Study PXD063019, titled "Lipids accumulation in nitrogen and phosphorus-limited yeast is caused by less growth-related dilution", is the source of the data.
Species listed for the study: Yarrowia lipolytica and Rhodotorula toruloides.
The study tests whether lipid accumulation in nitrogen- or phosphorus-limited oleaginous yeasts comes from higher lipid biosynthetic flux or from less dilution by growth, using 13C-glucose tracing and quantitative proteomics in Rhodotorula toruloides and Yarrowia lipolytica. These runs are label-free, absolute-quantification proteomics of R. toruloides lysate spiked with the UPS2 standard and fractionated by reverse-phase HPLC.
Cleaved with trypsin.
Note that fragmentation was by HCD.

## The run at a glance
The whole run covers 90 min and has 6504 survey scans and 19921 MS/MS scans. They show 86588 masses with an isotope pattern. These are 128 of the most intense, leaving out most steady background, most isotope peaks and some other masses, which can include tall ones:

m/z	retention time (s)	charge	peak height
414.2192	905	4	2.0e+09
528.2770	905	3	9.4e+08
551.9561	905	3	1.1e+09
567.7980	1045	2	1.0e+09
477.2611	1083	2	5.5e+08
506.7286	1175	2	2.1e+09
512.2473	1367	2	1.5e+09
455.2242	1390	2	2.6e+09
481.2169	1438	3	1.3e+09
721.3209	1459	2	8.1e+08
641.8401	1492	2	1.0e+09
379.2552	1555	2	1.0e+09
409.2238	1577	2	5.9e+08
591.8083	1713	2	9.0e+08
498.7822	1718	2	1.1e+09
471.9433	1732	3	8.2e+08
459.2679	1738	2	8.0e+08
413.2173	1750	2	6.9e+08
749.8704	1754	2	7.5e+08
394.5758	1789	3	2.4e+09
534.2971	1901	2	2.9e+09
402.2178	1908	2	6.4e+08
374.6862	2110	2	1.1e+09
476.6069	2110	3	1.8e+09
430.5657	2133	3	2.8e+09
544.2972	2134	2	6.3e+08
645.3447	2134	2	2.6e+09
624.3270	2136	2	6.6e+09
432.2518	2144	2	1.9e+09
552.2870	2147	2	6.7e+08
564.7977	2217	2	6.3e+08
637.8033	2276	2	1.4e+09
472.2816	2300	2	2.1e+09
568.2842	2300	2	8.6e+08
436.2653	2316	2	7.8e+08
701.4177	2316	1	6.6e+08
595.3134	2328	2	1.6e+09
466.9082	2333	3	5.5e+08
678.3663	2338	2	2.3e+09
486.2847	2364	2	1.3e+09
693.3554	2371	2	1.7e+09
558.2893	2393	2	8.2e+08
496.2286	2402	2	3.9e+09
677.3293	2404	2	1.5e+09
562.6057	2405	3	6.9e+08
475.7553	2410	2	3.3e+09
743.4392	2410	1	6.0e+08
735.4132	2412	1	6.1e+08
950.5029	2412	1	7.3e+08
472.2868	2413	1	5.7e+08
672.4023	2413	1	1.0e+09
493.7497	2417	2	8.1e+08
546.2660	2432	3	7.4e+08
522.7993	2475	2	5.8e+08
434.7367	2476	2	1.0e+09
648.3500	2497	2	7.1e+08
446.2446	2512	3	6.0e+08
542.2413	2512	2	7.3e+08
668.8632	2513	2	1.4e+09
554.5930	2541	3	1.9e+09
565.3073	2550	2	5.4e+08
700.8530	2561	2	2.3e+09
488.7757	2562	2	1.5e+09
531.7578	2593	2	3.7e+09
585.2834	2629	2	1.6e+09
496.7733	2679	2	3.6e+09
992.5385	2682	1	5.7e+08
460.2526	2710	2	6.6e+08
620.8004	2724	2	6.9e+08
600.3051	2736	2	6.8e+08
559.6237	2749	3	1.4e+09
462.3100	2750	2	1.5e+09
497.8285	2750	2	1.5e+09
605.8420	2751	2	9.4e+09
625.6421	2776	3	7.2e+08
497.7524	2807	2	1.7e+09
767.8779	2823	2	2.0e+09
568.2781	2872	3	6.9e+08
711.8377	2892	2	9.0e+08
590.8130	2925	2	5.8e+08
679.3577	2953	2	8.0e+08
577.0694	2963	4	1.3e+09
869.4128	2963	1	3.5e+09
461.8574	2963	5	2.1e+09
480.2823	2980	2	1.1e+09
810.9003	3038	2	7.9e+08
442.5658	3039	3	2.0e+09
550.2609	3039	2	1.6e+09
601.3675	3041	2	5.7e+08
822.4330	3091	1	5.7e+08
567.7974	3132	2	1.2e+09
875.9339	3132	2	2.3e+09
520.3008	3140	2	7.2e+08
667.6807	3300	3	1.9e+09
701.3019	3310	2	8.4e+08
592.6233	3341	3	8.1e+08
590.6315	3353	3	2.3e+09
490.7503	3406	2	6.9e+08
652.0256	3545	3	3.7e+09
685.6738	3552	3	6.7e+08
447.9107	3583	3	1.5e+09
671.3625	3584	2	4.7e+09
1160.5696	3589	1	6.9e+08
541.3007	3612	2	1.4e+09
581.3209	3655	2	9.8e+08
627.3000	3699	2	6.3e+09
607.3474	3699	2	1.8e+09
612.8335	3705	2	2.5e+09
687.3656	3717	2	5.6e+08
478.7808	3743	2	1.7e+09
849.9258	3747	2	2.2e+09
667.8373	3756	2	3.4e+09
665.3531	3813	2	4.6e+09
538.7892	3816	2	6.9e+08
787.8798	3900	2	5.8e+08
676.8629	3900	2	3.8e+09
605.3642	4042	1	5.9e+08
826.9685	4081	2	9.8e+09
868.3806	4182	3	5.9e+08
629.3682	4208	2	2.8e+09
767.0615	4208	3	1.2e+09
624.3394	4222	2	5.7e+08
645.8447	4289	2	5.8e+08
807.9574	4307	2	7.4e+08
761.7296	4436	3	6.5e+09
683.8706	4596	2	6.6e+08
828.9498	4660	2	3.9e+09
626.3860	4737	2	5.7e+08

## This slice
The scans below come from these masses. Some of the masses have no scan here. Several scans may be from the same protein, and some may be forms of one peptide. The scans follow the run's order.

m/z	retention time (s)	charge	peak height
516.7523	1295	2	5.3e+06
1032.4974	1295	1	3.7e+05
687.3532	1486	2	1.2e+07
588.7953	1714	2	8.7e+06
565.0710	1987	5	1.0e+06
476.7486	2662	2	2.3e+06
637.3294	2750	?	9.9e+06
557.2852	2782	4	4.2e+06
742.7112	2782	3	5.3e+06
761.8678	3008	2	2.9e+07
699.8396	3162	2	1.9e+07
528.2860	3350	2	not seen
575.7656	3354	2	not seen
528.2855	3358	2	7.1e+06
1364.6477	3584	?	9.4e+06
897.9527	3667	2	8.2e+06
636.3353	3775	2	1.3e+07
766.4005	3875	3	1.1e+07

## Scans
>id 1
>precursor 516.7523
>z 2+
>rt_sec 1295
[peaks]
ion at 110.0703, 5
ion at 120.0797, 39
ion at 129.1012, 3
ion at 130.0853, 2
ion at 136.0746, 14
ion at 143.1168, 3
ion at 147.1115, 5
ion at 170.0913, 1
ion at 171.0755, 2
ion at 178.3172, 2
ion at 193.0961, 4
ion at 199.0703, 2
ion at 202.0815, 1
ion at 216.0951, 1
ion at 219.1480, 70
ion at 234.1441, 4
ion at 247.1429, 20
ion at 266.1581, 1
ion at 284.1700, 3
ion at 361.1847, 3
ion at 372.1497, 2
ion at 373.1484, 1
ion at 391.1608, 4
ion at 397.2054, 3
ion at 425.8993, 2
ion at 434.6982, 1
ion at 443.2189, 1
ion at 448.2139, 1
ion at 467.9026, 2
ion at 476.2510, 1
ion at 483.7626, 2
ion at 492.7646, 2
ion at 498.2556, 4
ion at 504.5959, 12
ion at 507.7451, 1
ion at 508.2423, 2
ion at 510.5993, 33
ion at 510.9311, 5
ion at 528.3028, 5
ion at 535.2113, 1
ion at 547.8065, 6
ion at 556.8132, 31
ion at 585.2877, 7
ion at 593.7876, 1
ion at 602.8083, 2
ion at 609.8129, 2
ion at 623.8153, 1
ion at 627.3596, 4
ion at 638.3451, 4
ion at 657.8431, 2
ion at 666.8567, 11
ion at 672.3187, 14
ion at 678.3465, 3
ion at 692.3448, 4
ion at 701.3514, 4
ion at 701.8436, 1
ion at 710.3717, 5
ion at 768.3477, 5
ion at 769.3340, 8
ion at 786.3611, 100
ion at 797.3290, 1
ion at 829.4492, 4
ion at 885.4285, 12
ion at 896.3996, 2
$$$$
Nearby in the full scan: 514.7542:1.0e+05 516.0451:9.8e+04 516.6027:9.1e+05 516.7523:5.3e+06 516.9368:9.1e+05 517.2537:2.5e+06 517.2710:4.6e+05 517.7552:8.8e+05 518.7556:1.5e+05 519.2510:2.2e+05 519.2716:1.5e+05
Suggested sequence: FVNSSTYSK
Confidence in the match: confident, 99%
Source protein: BY PROTMAP: gi|342321017|gb|EGU12955.1| Proteophosphoglycan ppg4 [Rhodotorula glutinis ATCC 204091] (FGENESH: predicted gene_5.505, A0A0K3CBH1)
Interpreted peaks:
ion	m/z
y1	147.1115
y2	234.1441
y3	397.2054
y4	498.2556
y5	585.2877
y6	672.3187
y7	786.3611
y8	885.4285
y8²⁺	443.2189
b2	247.1429
b3	361.1847
b4	448.2139
y1-H2O	129.1012
y1-NH3	130.0853
y7-H2O	768.3477
y7-NH3	769.3340
y8-NH3²⁺	434.6982
a2	219.1480
precursor-H2O²⁺	507.7451
precursor-NH3²⁺	508.2423
internal NS	202.0815
imm(F)	120.0797
imm(Y)	136.0746

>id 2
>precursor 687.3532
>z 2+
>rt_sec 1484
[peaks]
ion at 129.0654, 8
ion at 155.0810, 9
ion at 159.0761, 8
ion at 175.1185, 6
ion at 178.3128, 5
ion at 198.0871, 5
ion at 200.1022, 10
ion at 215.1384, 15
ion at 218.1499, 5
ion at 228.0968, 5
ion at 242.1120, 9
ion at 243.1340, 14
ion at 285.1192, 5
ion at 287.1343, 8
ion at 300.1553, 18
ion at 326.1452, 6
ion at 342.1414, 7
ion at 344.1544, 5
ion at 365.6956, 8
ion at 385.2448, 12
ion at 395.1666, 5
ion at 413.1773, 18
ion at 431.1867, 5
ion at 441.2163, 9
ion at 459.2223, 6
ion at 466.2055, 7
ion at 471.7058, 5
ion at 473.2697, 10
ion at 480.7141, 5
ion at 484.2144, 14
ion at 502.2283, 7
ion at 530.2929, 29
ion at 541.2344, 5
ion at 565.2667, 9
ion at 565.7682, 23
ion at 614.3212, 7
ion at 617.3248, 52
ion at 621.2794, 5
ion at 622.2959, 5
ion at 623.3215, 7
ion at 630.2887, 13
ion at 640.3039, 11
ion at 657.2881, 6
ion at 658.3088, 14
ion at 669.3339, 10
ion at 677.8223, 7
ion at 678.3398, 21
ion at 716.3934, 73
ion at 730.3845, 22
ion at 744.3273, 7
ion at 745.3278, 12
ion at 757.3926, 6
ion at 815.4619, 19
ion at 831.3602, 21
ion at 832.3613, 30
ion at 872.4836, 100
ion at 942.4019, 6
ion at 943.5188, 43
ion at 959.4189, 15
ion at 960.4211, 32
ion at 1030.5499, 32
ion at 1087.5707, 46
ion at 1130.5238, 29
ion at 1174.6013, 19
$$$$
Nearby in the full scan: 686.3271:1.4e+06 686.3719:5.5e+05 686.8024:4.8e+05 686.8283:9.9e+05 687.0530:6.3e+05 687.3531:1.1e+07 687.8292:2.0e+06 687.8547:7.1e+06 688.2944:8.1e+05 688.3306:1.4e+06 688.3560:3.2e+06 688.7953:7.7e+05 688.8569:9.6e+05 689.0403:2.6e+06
Suggested sequence: GAASGSAGVVSGPSAAK
Confidence in the match: confident, 99%
Source protein: BY PROTMAP: gi|342321017|gb|EGU12955.1| Proteophosphoglycan ppg4 [Rhodotorula glutinis ATCC 204091] (FGENESH: predicted gene_5.505, A0A0K3CBH1)
Interpreted peaks:
ion	m/z
y2	218.1499
y5	473.2697
y6	530.2929
y7	617.3248
y8	716.3934
y9	815.4619
y10	872.4836
y11	943.5188
y12	1030.5499
y13	1087.5707
y14	1174.6013
y15²⁺	623.3215
b2	129.0654
b3	200.1022
b4	287.1343
b5	344.1544
b6	431.1867
b7	502.2283
b9	658.3088
y15-H2O²⁺	614.3212
b5-H2O	326.1452
b6-H2O	413.1773
b7-H2O	484.2144
b8-H2O	541.2344
b9-H2O	640.3039
precursor-H2O²⁺	678.3398
internal GP	155.0810
internal AS	159.0761
internal SGP	242.1120

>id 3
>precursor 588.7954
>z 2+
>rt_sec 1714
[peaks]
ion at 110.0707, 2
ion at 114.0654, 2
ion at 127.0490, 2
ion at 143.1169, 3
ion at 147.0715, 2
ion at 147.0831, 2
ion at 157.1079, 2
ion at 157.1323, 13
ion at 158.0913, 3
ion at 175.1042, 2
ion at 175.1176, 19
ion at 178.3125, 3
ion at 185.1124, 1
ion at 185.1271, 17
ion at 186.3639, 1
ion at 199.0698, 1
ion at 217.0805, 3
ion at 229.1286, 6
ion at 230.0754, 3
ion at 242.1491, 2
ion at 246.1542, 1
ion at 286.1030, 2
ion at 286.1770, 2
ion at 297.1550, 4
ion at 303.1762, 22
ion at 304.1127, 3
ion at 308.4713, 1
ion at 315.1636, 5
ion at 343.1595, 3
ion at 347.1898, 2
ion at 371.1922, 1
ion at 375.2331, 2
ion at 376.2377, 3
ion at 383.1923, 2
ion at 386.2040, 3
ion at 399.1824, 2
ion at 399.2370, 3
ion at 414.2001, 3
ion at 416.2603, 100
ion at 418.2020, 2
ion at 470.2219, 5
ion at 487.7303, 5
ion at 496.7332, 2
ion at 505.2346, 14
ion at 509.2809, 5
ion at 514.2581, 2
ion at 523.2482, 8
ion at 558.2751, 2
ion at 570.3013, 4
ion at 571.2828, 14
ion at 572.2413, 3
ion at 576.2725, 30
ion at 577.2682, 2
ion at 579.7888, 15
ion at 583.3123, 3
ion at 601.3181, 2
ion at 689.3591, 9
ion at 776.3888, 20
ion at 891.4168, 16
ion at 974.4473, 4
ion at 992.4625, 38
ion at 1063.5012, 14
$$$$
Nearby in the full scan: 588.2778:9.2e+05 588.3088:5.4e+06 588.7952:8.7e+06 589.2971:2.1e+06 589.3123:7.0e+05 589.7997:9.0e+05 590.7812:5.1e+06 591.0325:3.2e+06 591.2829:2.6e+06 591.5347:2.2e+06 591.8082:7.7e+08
Suggested sequence: IATDSLASDQR
Confidence in the match: confident, 99%
Source protein: Exportin-T (FGENESH: predicted gene_15.149, A0A0K3CQM6)
Interpreted peaks:
ion	m/z
y1	175.1176
y2	303.1762
y3	418.2020
y4	505.2346
y5	576.2725
y6	689.3591
y7	776.3888
y8	891.4168
y9	992.4625
y9²⁺	496.7332
y10	1063.5012
b2	185.1271
b3	286.1770
b6	601.3181
y1-H2O	157.1079
y1-NH3	158.0913
y9-H2O	974.4473
y9-H2O²⁺	487.7303
y10-H2O²⁺	523.2482
b4-H2O	383.1923
b5-H2O	470.2219
b6-H2O	583.3123
a2	157.1323
precursor-H2O²⁺	579.7888
internal TD-H2O	199.0698
internal TD	217.0805
internal TDS-H2O	286.1030
internal TDS	304.1127

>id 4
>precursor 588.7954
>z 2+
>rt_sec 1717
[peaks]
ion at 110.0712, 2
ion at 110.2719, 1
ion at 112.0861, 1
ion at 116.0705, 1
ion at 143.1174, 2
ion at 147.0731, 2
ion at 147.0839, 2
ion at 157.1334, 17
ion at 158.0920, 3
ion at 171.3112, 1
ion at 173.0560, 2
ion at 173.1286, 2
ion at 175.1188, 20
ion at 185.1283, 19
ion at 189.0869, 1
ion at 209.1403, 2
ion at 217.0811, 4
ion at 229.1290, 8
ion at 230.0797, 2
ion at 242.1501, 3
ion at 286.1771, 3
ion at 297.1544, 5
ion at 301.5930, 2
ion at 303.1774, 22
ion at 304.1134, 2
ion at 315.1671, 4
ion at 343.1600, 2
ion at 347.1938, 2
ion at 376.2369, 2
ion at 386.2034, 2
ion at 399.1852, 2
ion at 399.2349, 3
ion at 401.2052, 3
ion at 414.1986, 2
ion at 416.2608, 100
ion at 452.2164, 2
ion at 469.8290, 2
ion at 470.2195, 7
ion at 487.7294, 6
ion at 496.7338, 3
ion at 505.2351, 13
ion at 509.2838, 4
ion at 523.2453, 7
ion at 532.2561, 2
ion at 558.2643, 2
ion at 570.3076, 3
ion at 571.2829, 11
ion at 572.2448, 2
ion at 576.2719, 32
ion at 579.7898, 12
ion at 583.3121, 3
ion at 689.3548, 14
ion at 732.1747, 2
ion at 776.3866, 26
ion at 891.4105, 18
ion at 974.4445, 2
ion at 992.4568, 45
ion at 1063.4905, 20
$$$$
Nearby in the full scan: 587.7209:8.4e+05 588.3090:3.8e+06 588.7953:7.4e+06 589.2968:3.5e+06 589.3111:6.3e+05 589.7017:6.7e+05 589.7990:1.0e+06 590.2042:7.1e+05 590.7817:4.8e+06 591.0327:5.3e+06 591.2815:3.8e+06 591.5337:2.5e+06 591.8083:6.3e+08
The same precursor as scan 3 and at about the same time. Recurring here: that scan's y4, y5, y6, y7, y8, y9, y9²⁺ and y10.
Suggested sequence: IATDSLASDQR
Confidence in the match: confident, 99%
Source protein: Exportin-T (FGENESH: predicted gene_15.149, A0A0K3CQM6)
Interpreted peaks:
ion	m/z
y1	175.1188
y2	303.1774
y4	505.2351
y5	576.2719
y6	689.3548
y7	776.3866
y8	891.4105
y9	992.4568
y9²⁺	496.7338
y10	1063.4905
y10²⁺	532.2561
b2	185.1283
b3	286.1771
b4	401.2052
y1-NH3	158.0920
y5-H2O	558.2643
y9-H2O	974.4445
y9-H2O²⁺	487.7294
y10-H2O²⁺	523.2453
b5-H2O	470.2195
b6-H2O	583.3121
a2	157.1334
precursor-H2O²⁺	579.7898
internal TD-CO	189.0869
internal TD	217.0811
internal TDS	304.1134
imm(R-NH3)	112.0861

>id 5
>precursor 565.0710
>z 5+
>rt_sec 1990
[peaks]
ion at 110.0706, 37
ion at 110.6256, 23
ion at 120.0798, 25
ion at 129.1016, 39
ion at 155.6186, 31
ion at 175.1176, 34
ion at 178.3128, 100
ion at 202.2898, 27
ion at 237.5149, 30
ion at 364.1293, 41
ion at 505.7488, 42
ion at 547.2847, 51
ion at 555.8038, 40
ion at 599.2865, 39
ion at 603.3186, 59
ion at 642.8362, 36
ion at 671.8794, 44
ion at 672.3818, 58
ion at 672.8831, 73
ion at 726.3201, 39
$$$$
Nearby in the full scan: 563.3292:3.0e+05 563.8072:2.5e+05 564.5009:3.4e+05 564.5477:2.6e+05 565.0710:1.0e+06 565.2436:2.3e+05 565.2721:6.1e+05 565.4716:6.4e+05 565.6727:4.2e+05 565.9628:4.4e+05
Suggested sequence: unassigned

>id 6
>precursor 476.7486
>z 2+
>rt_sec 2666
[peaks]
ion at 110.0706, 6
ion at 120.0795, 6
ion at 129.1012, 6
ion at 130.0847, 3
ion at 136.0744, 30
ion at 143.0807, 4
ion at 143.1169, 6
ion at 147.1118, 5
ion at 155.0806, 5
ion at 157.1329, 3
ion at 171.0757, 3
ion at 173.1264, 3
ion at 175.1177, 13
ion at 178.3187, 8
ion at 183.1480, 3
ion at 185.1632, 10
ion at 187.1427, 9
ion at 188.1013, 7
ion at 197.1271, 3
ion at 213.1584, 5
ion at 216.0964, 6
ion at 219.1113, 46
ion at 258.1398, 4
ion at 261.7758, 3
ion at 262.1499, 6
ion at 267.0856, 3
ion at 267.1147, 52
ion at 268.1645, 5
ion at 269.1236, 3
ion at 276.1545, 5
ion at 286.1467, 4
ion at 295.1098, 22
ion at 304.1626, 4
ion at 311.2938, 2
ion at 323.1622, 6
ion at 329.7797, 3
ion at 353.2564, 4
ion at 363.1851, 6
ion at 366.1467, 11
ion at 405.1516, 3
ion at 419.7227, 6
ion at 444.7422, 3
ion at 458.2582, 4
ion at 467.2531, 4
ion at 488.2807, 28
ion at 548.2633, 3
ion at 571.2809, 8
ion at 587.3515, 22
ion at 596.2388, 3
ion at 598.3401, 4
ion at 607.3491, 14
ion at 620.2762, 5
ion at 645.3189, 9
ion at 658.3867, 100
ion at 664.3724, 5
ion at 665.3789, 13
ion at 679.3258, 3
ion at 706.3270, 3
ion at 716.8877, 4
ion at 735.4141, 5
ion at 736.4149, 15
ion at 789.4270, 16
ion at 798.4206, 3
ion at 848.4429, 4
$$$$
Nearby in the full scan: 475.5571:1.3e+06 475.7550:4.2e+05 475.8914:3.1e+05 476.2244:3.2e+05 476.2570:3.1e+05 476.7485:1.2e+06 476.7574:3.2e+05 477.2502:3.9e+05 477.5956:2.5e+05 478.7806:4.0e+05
Suggested sequence: YMAVALER
Confidence in the match: confident, 99%
Source protein: Lactonase, 7-bladed beta-propeller-domain containing protein (FGENESH: predicted gene_5.337, A0A0K3CI89)
Interpreted peaks:
ion	m/z
y1	175.1177
y2	304.1626
y4	488.2807
y5	587.3515
y6	658.3867
y7	789.4270
b2	295.1098
b3	366.1467
y2-H2O	286.1467
a2	267.1147
imm(Y)	136.0744

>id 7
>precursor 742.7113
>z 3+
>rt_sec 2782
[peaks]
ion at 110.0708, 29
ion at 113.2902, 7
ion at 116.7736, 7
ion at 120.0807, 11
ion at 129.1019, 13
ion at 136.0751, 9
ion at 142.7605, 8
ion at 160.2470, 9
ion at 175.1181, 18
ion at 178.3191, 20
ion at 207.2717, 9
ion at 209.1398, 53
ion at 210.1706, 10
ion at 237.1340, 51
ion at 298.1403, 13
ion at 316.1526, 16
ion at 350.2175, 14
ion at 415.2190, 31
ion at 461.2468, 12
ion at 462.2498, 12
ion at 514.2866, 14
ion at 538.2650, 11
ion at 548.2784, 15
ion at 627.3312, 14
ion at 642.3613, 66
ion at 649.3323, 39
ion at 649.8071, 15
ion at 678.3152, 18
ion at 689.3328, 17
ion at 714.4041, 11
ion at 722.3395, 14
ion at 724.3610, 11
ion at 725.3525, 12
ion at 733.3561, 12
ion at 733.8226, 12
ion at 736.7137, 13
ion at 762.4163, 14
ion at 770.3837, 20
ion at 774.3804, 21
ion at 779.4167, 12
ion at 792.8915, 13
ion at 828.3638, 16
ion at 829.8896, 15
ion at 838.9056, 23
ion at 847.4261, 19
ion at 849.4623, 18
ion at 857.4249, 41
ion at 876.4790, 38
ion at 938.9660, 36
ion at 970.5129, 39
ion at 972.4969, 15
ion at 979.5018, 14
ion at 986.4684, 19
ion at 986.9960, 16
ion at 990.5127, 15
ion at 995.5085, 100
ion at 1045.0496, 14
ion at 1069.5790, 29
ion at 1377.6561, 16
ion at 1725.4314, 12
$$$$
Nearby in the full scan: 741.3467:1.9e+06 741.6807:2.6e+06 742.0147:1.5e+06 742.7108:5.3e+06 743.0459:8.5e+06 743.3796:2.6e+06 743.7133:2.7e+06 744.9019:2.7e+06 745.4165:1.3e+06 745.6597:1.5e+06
Suggested sequence: HVITVEGIGNTDNPHPLQER
Confidence in the match: confident, 99%
Source protein: RHTO0S02e08086g1_1 (RHTO0S_02e08086g, A0A061AH29)
Interpreted peaks:
ion	m/z
y1	175.1181
y5	642.3613
y6	779.4167
y7	876.4790
y8	990.5127
y12	1377.6561
y12²⁺	689.3328
y14²⁺	774.3804
y15²⁺	838.9056
y17²⁺	938.9660
y18²⁺	995.5085
y19²⁺	1045.0496
b2	237.1340
b3	350.2175
b14²⁺	724.3610
b15²⁺	792.8915
y8-H2O	972.4969
y15-H2O²⁺	829.8896
y18-NH3²⁺	986.9960
a2	209.1398
precursor-H2O³⁺	736.7137
imm(H)	110.0708

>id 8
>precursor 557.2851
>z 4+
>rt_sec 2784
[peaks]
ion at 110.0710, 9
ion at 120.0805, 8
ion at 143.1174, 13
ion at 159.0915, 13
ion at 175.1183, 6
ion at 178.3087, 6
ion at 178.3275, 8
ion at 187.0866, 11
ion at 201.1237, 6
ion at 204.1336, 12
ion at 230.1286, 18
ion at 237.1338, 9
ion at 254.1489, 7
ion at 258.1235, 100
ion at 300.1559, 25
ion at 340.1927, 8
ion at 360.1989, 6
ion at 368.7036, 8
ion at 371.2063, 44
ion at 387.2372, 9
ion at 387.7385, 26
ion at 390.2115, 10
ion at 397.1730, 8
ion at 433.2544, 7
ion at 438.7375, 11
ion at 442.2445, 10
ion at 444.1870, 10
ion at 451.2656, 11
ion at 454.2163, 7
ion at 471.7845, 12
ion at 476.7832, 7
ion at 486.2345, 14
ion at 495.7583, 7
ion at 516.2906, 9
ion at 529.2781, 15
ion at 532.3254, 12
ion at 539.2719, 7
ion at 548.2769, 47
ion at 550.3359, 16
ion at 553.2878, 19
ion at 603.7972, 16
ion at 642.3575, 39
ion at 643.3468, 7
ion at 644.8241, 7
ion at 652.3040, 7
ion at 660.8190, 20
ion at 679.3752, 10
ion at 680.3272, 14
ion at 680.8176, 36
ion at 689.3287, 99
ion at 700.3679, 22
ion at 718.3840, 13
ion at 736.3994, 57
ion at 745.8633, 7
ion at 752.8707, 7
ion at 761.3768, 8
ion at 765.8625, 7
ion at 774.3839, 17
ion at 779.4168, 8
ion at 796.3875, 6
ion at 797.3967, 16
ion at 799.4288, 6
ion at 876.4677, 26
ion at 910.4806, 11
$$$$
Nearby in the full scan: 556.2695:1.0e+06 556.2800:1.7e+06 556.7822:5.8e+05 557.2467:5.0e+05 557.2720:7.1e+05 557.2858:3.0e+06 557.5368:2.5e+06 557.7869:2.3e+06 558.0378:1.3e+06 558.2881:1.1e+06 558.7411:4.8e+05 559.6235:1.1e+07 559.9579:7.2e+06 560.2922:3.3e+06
The same neutral mass as scan 7, at another charge and at about the same time. Shared peaks include that scan's b2, y1, y5, y6, y7, y12²⁺ and y14²⁺.
Suggested sequence: HVITVEGIGNTDNPHPLQER
Confidence in the match: confident, 99%
Source protein: RHTO0S02e08086g1_1 (RHTO0S_02e08086g, A0A061AH29)
Interpreted peaks:
ion	m/z
y1	175.1183
y5	642.3575
y6	779.4168
y6²⁺	390.2115
y7	876.4677
y7²⁺	438.7375
y8²⁺	495.7583
y10²⁺	603.7972
y11²⁺	660.8190
y12²⁺	689.3287
y13²⁺	745.8633
y14²⁺	774.3839
b2	237.1338
b4	451.2656
b5	550.3359
b6	679.3752
b6²⁺	340.1927
b7	736.3994
b7²⁺	368.7036
y11-NH3²⁺	652.3040
y12-H2O²⁺	680.3272
y12-NH3²⁺	680.8176
y14-NH3²⁺	765.8625
b4-H2O	433.2544
b5-H2O	532.3254
b7-H2O	718.3840
internal TV	201.1237
internal EGI	300.1559
imm(H)	110.0710

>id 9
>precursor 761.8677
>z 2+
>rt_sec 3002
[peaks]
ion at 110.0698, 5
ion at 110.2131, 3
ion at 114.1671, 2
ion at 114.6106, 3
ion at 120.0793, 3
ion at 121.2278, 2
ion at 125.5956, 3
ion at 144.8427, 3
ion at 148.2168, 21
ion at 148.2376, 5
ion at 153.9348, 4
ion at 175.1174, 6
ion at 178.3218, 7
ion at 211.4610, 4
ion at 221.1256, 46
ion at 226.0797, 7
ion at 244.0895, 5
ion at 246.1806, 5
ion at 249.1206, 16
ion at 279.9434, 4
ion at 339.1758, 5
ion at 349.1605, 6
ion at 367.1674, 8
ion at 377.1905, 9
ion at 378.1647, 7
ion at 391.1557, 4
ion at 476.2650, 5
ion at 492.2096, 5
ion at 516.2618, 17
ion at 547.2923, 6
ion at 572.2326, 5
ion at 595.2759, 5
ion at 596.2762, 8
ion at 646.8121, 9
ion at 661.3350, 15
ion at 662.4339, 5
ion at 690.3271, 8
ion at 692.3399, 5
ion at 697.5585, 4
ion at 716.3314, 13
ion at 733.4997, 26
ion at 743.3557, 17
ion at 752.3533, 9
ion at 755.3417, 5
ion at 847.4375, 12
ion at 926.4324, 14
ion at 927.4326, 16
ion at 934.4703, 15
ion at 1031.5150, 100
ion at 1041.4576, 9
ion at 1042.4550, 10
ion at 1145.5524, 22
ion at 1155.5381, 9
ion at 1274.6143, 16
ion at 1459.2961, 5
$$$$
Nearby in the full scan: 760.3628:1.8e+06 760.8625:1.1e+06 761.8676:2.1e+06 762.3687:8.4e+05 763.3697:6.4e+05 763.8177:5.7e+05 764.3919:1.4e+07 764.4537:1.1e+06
Suggested sequence: TFENPSSVNAVMAR
Confidence in the match: confident, 99%
Source protein: RRM domain-containing protein (AAT19DRAFT_10588, A0A2S9ZZ51)
Interpreted peaks:
ion	m/z
y1	175.1174
y3	377.1905
y4	476.2650
y5	547.2923
y6	661.3350
y8	847.4375
y9	934.4703
y10	1031.5150
y10²⁺	516.2618
y11	1145.5524
y12	1274.6143
b2	249.1206
b3	378.1647
b4	492.2096
b5-NH3	572.2326
a2	221.1256
internal EN-H2O	226.0797
internal EN	244.0895
internal FEN	391.1557
imm(F)	120.0793

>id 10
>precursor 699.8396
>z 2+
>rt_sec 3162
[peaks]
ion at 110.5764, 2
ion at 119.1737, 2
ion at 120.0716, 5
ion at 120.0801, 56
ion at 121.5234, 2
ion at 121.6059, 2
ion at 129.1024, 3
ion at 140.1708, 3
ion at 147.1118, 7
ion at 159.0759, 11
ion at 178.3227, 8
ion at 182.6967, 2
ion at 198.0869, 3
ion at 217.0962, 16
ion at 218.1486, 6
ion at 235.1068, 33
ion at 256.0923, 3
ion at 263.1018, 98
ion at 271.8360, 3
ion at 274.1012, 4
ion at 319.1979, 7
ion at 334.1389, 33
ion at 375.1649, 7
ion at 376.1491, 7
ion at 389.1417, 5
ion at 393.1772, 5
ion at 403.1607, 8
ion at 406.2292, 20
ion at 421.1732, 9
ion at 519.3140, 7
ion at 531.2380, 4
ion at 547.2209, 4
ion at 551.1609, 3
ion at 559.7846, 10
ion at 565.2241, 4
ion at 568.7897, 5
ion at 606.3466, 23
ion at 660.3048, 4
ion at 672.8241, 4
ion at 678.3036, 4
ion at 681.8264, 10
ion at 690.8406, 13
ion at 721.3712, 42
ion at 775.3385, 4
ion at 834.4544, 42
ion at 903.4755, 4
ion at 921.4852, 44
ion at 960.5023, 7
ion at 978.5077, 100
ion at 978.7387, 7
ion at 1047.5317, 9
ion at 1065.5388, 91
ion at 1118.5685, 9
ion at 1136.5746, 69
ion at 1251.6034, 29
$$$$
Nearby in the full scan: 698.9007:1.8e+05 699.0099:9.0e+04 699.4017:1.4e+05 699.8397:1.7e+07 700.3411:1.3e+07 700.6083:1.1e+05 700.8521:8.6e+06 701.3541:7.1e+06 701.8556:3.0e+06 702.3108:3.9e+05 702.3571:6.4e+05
Suggested sequence: FDASGSLDSLSTAK
Confidence in the match: confident, 99%
Source protein: Lactonase, 7-bladed beta-propeller-domain containing protein (FGENESH: predicted gene_5.337, A0A0K3CI89)
Interpreted peaks:
ion	m/z
y1	147.1118
y2	218.1486
y3	319.1979
y4	406.2292
y5	519.3140
y6	606.3466
y7	721.3712
y8	834.4544
y9	921.4852
y10	978.5077
y11	1065.5388
y12	1136.5746
y12²⁺	568.7897
y13	1251.6034
b2	263.1018
b3	334.1389
b4	421.1732
b6	565.2241
b7	678.3036
y1-H2O	129.1024
y9-H2O	903.4755
y10-H2O	960.5023
y11-H2O	1047.5317
y12-H2O	1118.5685
y12-H2O²⁺	559.7846
b4-H2O	403.1607
a2	235.1068
a4	393.1772
precursor-H2O²⁺	690.8406
internal AS	159.0759
internal DAS-H2O	256.0923
internal DAS	274.1012
imm(F)	120.0801

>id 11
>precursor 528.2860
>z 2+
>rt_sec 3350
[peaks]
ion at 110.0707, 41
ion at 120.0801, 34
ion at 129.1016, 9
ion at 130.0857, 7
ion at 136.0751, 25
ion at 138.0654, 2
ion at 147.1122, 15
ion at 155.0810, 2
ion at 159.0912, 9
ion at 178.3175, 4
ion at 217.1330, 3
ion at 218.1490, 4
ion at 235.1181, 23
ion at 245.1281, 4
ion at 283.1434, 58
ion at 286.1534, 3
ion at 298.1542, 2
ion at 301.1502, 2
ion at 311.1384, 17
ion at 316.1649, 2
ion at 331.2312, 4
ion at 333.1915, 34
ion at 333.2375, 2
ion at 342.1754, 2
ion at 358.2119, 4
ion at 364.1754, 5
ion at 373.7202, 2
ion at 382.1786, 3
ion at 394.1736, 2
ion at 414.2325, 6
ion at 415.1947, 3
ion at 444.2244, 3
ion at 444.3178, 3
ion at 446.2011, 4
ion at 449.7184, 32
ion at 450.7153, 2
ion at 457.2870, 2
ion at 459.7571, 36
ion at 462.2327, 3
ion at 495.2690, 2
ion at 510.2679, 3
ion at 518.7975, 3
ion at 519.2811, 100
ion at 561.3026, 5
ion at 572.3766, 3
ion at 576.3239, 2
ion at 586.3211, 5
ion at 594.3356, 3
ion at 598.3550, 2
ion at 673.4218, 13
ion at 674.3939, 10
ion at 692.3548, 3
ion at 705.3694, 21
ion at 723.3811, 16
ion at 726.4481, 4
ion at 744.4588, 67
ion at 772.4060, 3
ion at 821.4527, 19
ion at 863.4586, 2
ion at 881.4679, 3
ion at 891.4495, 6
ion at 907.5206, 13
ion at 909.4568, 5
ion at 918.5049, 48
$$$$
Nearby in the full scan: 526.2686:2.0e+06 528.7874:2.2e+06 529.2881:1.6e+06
Suggested sequence: HPFLVEWK
Confidence in the match: confident, 99%
Source protein: RHTO0S02e08086g1_1 (RHTO0S_02e08086g, A0A061AH29)
Interpreted peaks:
ion	m/z
y1	147.1122
y2	333.1915
y3	462.2327
y4	561.3026
y6	821.4527
y7	918.5049
y7²⁺	459.7571
b2	235.1181
b4	495.2690
b5	594.3356
b6	723.3811
b7	909.4568
y1-H2O	129.1016
y1-NH3	130.0857
y2-NH3	316.1649
y3-H2O	444.2244
b3-H2O	364.1754
b5-H2O	576.3239
b6-H2O	705.3694
b7-H2O	891.4495
a7	881.4679
precursor-H2O²⁺	519.2811
internal PF-CO	217.1330
internal PF	245.1281
internal PFL	358.2119
internal VEW	415.1947
internal PFLVE	586.3211
imm(H)	110.0707
imm(F)	120.0801
imm(W)	159.0912

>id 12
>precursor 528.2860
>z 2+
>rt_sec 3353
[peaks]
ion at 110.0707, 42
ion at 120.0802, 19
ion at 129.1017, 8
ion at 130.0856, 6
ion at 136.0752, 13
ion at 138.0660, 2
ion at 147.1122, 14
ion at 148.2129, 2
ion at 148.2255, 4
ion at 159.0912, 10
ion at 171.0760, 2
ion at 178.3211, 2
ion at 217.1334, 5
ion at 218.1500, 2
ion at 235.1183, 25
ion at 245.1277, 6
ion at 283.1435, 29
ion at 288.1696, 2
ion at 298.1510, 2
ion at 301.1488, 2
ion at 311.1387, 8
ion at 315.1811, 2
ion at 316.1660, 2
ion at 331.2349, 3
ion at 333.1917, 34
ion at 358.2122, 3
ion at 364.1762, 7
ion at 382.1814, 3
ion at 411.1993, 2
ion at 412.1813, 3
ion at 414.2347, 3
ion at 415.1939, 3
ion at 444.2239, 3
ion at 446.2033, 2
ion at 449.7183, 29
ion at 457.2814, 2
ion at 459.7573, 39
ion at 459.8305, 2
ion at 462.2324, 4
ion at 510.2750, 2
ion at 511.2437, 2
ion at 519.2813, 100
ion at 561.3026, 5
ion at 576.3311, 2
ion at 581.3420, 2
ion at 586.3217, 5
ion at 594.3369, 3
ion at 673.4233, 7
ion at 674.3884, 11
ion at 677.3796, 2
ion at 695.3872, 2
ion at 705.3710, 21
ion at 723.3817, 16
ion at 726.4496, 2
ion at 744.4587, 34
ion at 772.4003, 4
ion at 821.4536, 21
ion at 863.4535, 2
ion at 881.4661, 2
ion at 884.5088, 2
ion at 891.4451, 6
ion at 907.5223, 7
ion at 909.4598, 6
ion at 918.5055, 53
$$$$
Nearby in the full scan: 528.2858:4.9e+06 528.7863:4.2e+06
Same precursor as scan 11 and at about the same time. The peaks in common include scan 11's b7, y1, y2, y3, y4, y6, y7 and y7²⁺.
Suggested sequence: HPFLVEWK
Confidence in the match: confident, 99%
Source protein: RHTO0S02e08086g1_1 (RHTO0S_02e08086g, A0A061AH29)
Interpreted peaks:
ion	m/z
y1	147.1122
y2	333.1917
y3	462.2324
y4	561.3026
y5	674.3884
y6	821.4536
y7	918.5055
y7²⁺	459.7573
b2	235.1183
b5	594.3369
b6	723.3817
b7	909.4598
y1-H2O	129.1017
y1-NH3	130.0856
y2-H2O	315.1811
y2-NH3	316.1660
y3-H2O	444.2239
b3-H2O	364.1762
b5-H2O	576.3311
b6-H2O	705.3710
b7-H2O	891.4451
a6	695.3872
a7	881.4661
precursor-H2O²⁺	519.2813
internal PF-CO	217.1334
internal PF	245.1277
internal PFL	358.2122
internal VEW	415.1939
internal PFLV	457.2814
internal PFLVE	586.3217
internal PFLVEW	772.4003
imm(H)	110.0707
imm(F)	120.0802
imm(W)	159.0912

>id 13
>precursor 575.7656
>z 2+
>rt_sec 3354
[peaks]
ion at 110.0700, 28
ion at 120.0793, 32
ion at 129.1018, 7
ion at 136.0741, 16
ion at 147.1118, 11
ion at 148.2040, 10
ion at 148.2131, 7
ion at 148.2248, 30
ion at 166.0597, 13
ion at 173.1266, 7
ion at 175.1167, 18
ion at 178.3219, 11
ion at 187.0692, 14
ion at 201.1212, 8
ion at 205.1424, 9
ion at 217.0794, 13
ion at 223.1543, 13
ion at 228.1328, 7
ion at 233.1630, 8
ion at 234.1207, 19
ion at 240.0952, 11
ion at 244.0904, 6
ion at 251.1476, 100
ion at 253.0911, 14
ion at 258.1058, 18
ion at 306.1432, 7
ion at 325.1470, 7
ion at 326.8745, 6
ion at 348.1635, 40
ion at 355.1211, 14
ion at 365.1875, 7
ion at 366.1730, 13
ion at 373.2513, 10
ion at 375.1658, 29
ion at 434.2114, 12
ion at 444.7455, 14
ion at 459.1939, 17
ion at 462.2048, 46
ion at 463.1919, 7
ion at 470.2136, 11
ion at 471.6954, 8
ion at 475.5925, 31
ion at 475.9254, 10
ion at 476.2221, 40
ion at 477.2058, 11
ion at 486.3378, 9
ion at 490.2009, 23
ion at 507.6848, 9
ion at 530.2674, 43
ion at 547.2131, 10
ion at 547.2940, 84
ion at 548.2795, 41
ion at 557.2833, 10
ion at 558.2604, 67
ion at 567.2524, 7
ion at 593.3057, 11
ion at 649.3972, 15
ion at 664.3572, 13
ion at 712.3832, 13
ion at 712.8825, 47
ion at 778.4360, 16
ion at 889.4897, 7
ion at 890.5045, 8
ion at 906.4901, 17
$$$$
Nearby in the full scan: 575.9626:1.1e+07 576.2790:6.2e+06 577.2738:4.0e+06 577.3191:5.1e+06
Suggested sequence: unknown

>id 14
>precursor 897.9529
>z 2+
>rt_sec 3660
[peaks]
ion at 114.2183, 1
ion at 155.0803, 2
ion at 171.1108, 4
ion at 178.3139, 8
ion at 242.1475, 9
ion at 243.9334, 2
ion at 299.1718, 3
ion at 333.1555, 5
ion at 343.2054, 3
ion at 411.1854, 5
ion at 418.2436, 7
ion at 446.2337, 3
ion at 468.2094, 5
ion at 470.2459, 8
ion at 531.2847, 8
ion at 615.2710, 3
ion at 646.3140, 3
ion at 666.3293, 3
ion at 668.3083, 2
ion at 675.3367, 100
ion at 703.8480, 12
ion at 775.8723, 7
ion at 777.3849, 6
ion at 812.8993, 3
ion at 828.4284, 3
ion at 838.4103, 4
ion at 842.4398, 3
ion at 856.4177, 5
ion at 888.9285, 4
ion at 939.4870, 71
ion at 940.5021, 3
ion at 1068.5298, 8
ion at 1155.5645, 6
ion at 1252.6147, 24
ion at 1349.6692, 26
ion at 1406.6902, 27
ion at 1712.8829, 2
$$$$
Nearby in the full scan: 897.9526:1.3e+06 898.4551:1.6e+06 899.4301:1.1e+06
Suggested sequence: GIAFGPPSEPPVDTSPAR
Confidence in the match: confident, 99%
Source protein: BY PROTMAP: gi|342321017|gb|EGU12955.1| Proteophosphoglycan ppg4 [Rhodotorula glutinis ATCC 204091] (FGENESH: predicted gene_5.505, A0A0K3CBH1)
Interpreted peaks:
ion	m/z
y3	343.2054
y5	531.2847
y6	646.3140
y8	842.4398
y9	939.4870
y9²⁺	470.2459
y10	1068.5298
y11	1155.5645
y12	1252.6147
y13	1349.6692
y13²⁺	675.3367
y14	1406.6902
y14²⁺	703.8480
y15²⁺	777.3849
y16²⁺	812.8993
b2	171.1108
b3	242.1475
b5	446.2337
b9	856.4177
y13-H2O²⁺	666.3293
b9-H2O	838.4103
a5	418.2436
a9	828.4284
internal GP	155.0803
internal PPSE	411.1854

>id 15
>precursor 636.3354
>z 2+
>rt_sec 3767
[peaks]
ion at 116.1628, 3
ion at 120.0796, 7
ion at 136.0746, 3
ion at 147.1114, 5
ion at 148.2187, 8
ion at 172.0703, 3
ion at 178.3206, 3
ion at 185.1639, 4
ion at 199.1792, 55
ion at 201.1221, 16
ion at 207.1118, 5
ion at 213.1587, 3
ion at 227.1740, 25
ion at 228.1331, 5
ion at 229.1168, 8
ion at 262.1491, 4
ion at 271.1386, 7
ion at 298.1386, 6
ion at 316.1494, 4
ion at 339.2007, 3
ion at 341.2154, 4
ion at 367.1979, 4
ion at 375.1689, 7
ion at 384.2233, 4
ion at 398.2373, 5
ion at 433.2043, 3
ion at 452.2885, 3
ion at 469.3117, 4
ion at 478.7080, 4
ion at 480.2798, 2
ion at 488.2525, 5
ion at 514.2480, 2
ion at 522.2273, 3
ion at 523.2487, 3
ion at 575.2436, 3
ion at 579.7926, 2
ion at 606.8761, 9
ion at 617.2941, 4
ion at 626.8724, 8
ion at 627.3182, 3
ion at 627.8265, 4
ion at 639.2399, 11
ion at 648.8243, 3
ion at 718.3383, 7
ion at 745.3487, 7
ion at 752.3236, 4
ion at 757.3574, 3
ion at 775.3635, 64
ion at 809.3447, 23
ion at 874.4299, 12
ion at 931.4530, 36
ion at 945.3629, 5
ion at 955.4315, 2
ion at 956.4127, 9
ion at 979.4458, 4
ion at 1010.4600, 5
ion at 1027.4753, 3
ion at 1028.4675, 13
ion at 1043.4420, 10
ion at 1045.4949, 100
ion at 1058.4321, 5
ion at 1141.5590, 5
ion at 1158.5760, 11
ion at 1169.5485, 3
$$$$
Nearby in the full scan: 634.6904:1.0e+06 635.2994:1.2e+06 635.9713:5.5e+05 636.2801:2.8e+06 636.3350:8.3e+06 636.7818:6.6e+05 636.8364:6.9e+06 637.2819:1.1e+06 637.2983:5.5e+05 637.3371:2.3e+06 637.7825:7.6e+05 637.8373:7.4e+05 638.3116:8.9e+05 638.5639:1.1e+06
Suggested sequence: LLNGVGTELC(nem)K
Confidence in the match: confident, 99%
Source protein: Exportin-T (FGENESH: predicted gene_15.149, A0A0K3CQM6)
Interpreted peaks:
ion	m/z
y1	147.1114
y2	375.1689
y3	488.2525
y4	617.2941
y5	718.3383
y6	775.3635
y7	874.4299
y8	931.4530
y9	1045.4949
y9²⁺	523.2487
y10	1158.5760
y10²⁺	579.7926
b2	227.1740
b3	341.2154
b4	398.2373
y6-H2O	757.3574
y9-H2O	1027.4753
y9-NH3	1028.4675
y9-H2O²⁺	514.2480
y10-NH3	1141.5590
b5-NH3	480.2798
a2	199.1792
precursor-NH3²⁺	627.8265
internal NG	172.0703
internal LN	228.1331
internal NGV	271.1386
internal LNGV	384.2233
Probably co-isolated: DLSFGIDM(ox)DSR, 2+, precursor 636.28. Ions: b2 229.1168, y2 262.1491, b3 316.1494, y5 639.2399, y6 752.3236, y7 809.3447, y8 956.4127, y9 1043.4420

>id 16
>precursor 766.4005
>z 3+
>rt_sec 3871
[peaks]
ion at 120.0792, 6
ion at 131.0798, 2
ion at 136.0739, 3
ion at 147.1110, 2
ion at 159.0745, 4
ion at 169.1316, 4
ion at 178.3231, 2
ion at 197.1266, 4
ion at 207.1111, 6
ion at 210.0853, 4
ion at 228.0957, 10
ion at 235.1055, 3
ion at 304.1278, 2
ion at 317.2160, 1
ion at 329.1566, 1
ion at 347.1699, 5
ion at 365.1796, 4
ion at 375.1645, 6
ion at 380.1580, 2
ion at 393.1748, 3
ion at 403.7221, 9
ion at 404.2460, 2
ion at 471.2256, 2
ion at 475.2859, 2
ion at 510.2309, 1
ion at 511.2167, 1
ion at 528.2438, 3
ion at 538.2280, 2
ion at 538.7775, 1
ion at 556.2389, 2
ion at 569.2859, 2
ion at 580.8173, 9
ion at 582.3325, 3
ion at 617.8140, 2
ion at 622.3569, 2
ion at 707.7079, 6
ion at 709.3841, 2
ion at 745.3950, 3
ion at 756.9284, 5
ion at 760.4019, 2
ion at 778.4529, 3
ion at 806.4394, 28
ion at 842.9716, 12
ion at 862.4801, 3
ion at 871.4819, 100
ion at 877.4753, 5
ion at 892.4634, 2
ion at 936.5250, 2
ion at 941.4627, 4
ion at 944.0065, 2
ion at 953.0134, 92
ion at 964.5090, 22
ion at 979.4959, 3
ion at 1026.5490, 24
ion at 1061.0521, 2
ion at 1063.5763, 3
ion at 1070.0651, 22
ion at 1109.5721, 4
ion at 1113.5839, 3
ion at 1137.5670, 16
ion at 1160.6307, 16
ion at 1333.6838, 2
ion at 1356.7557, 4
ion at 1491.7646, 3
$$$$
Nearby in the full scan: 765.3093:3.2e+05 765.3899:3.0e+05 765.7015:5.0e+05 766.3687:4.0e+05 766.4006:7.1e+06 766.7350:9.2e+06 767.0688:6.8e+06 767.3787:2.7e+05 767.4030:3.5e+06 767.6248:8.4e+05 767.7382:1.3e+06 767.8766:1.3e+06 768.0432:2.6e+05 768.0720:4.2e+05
Suggested sequence: ASSFYGATRPVPVSAPSFASGIK
Confidence in the match: confident, 99%
Source protein: Uncharacterized protein (FGENESH: predicted gene_6.230, A0A0K3CFU9)
Interpreted peaks:
ion	m/z
y1	147.1110
y3	317.2160
y4	404.2460
y5	475.2859
y6	622.3569
y7	709.3841
y8	806.4394
y8²⁺	403.7221
y9	877.4753
y10	964.5090
y11	1063.5763
y12	1160.6307
y12²⁺	580.8173
y14	1356.7557
y15²⁺	756.9284
y17²⁺	842.9716
y18²⁺	871.4819
y19²⁺	953.0134
y20²⁺	1026.5490
y21²⁺	1070.0651
y22²⁺	1113.5839
b2	159.0745
b4	393.1748
b5	556.2389
b9²⁺	471.2256
b11	1137.5670
b11²⁺	569.2859
b12²⁺	617.8140
b13	1333.6838
b15	1491.7646
y18-H2O²⁺	862.4801
y19-H2O²⁺	944.0065
y21-H2O²⁺	1061.0521
b3-H2O	228.0957
b4-H2O	375.1645
b5-H2O	538.2280
a2	131.0798
a4	365.1796
a5	528.2438
a11	1109.5721
precursor-H2O³⁺	760.4019
internal PV-CO	169.1316
internal PV	197.1266
internal SF-CO	207.1111
internal SF	235.1055
imm(F)	120.0792
imm(Y)	136.0739

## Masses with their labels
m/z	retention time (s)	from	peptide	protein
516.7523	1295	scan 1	FVNSSTYSK	BY PROTMAP: gi|342321017|gb|EGU12955.1| Proteophosphoglycan ppg4 [Rhodotorula glutinis ATCC 204091] (A0A0K3CBH1)
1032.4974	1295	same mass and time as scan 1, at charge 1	FVNSSTYSK	BY PROTMAP: gi|342321017|gb|EGU12955.1| Proteophosphoglycan ppg4 [Rhodotorula glutinis ATCC 204091] (A0A0K3CBH1)
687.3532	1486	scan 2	GAASGSAGVVSGPSAAK	BY PROTMAP: gi|342321017|gb|EGU12955.1| Proteophosphoglycan ppg4 [Rhodotorula glutinis ATCC 204091] (A0A0K3CBH1)
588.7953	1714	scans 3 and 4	IATDSLASDQR	Exportin-T (A0A0K3CQM6)
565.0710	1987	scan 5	not assigned	-
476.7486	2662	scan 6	YMAVALER	Lactonase, 7-bladed beta-propeller-domain containing protein (A0A0K3CI89)
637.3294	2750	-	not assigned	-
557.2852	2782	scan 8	HVITVEGIGNTDNPHPLQER	RHTO0S02e08086g1_1 (A0A061AH29)
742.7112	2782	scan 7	HVITVEGIGNTDNPHPLQER	RHTO0S02e08086g1_1 (A0A061AH29)
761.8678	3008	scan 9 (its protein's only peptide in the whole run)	TFENPSSVNAVMAR	RRM domain-containing protein (A0A2S9ZZ51) (rests on one peptide)
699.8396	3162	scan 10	FDASGSLDSLSTAK	Lactonase, 7-bladed beta-propeller-domain containing protein (A0A0K3CI89)
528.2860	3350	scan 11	HPFLVEWK	RHTO0S02e08086g1_1 (A0A061AH29)
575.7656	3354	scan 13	not assigned	-
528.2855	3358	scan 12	HPFLVEWK	RHTO0S02e08086g1_1 (A0A061AH29)
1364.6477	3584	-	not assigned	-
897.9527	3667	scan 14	GIAFGPPSEPPVDTSPAR	BY PROTMAP: gi|342321017|gb|EGU12955.1| Proteophosphoglycan ppg4 [Rhodotorula glutinis ATCC 204091] (A0A0K3CBH1)
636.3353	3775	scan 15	LLNGVGTELC(nem)K	Exportin-T (A0A0K3CQM6)
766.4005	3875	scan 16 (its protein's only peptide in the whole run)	ASSFYGATRPVPVSAPSFASGIK	Uncharacterized protein (A0A0K3CFU9) (rests on one peptide)

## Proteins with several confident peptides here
- Scans 1, 2 and 14: 3 peptides of BY PROTMAP: gi|342321017|gb|EGU12955.1| Proteophosphoglycan ppg4 [Rhodotorula glutinis ATCC 204091] (FGENESH: predicted gene_5.505, A0A0K3CBH1). These scans cover residues 379-395, 482-499 and 967-975 of its 1171 residues.
- Scans 3, 4 and 15: 2 peptides of Exportin-T (FGENESH: predicted gene_15.149, A0A0K3CQM6). These scans cover residues 362-372 and 958-968 of its 1106 residues.
- Scans 6 and 10: 2 peptides of Lactonase, 7-bladed beta-propeller-domain containing protein (FGENESH: predicted gene_5.337, A0A0K3CI89). These scans cover residues 68-81 and 332-339 of its 375 residues.
- Scans 7, 8, 11 and 12: 2 peptides of RHTO0S02e08086g1_1 (RHTO0S_02e08086g, A0A061AH29). These scans cover residues 99-118 and 1002-1009 of its 1500 residues.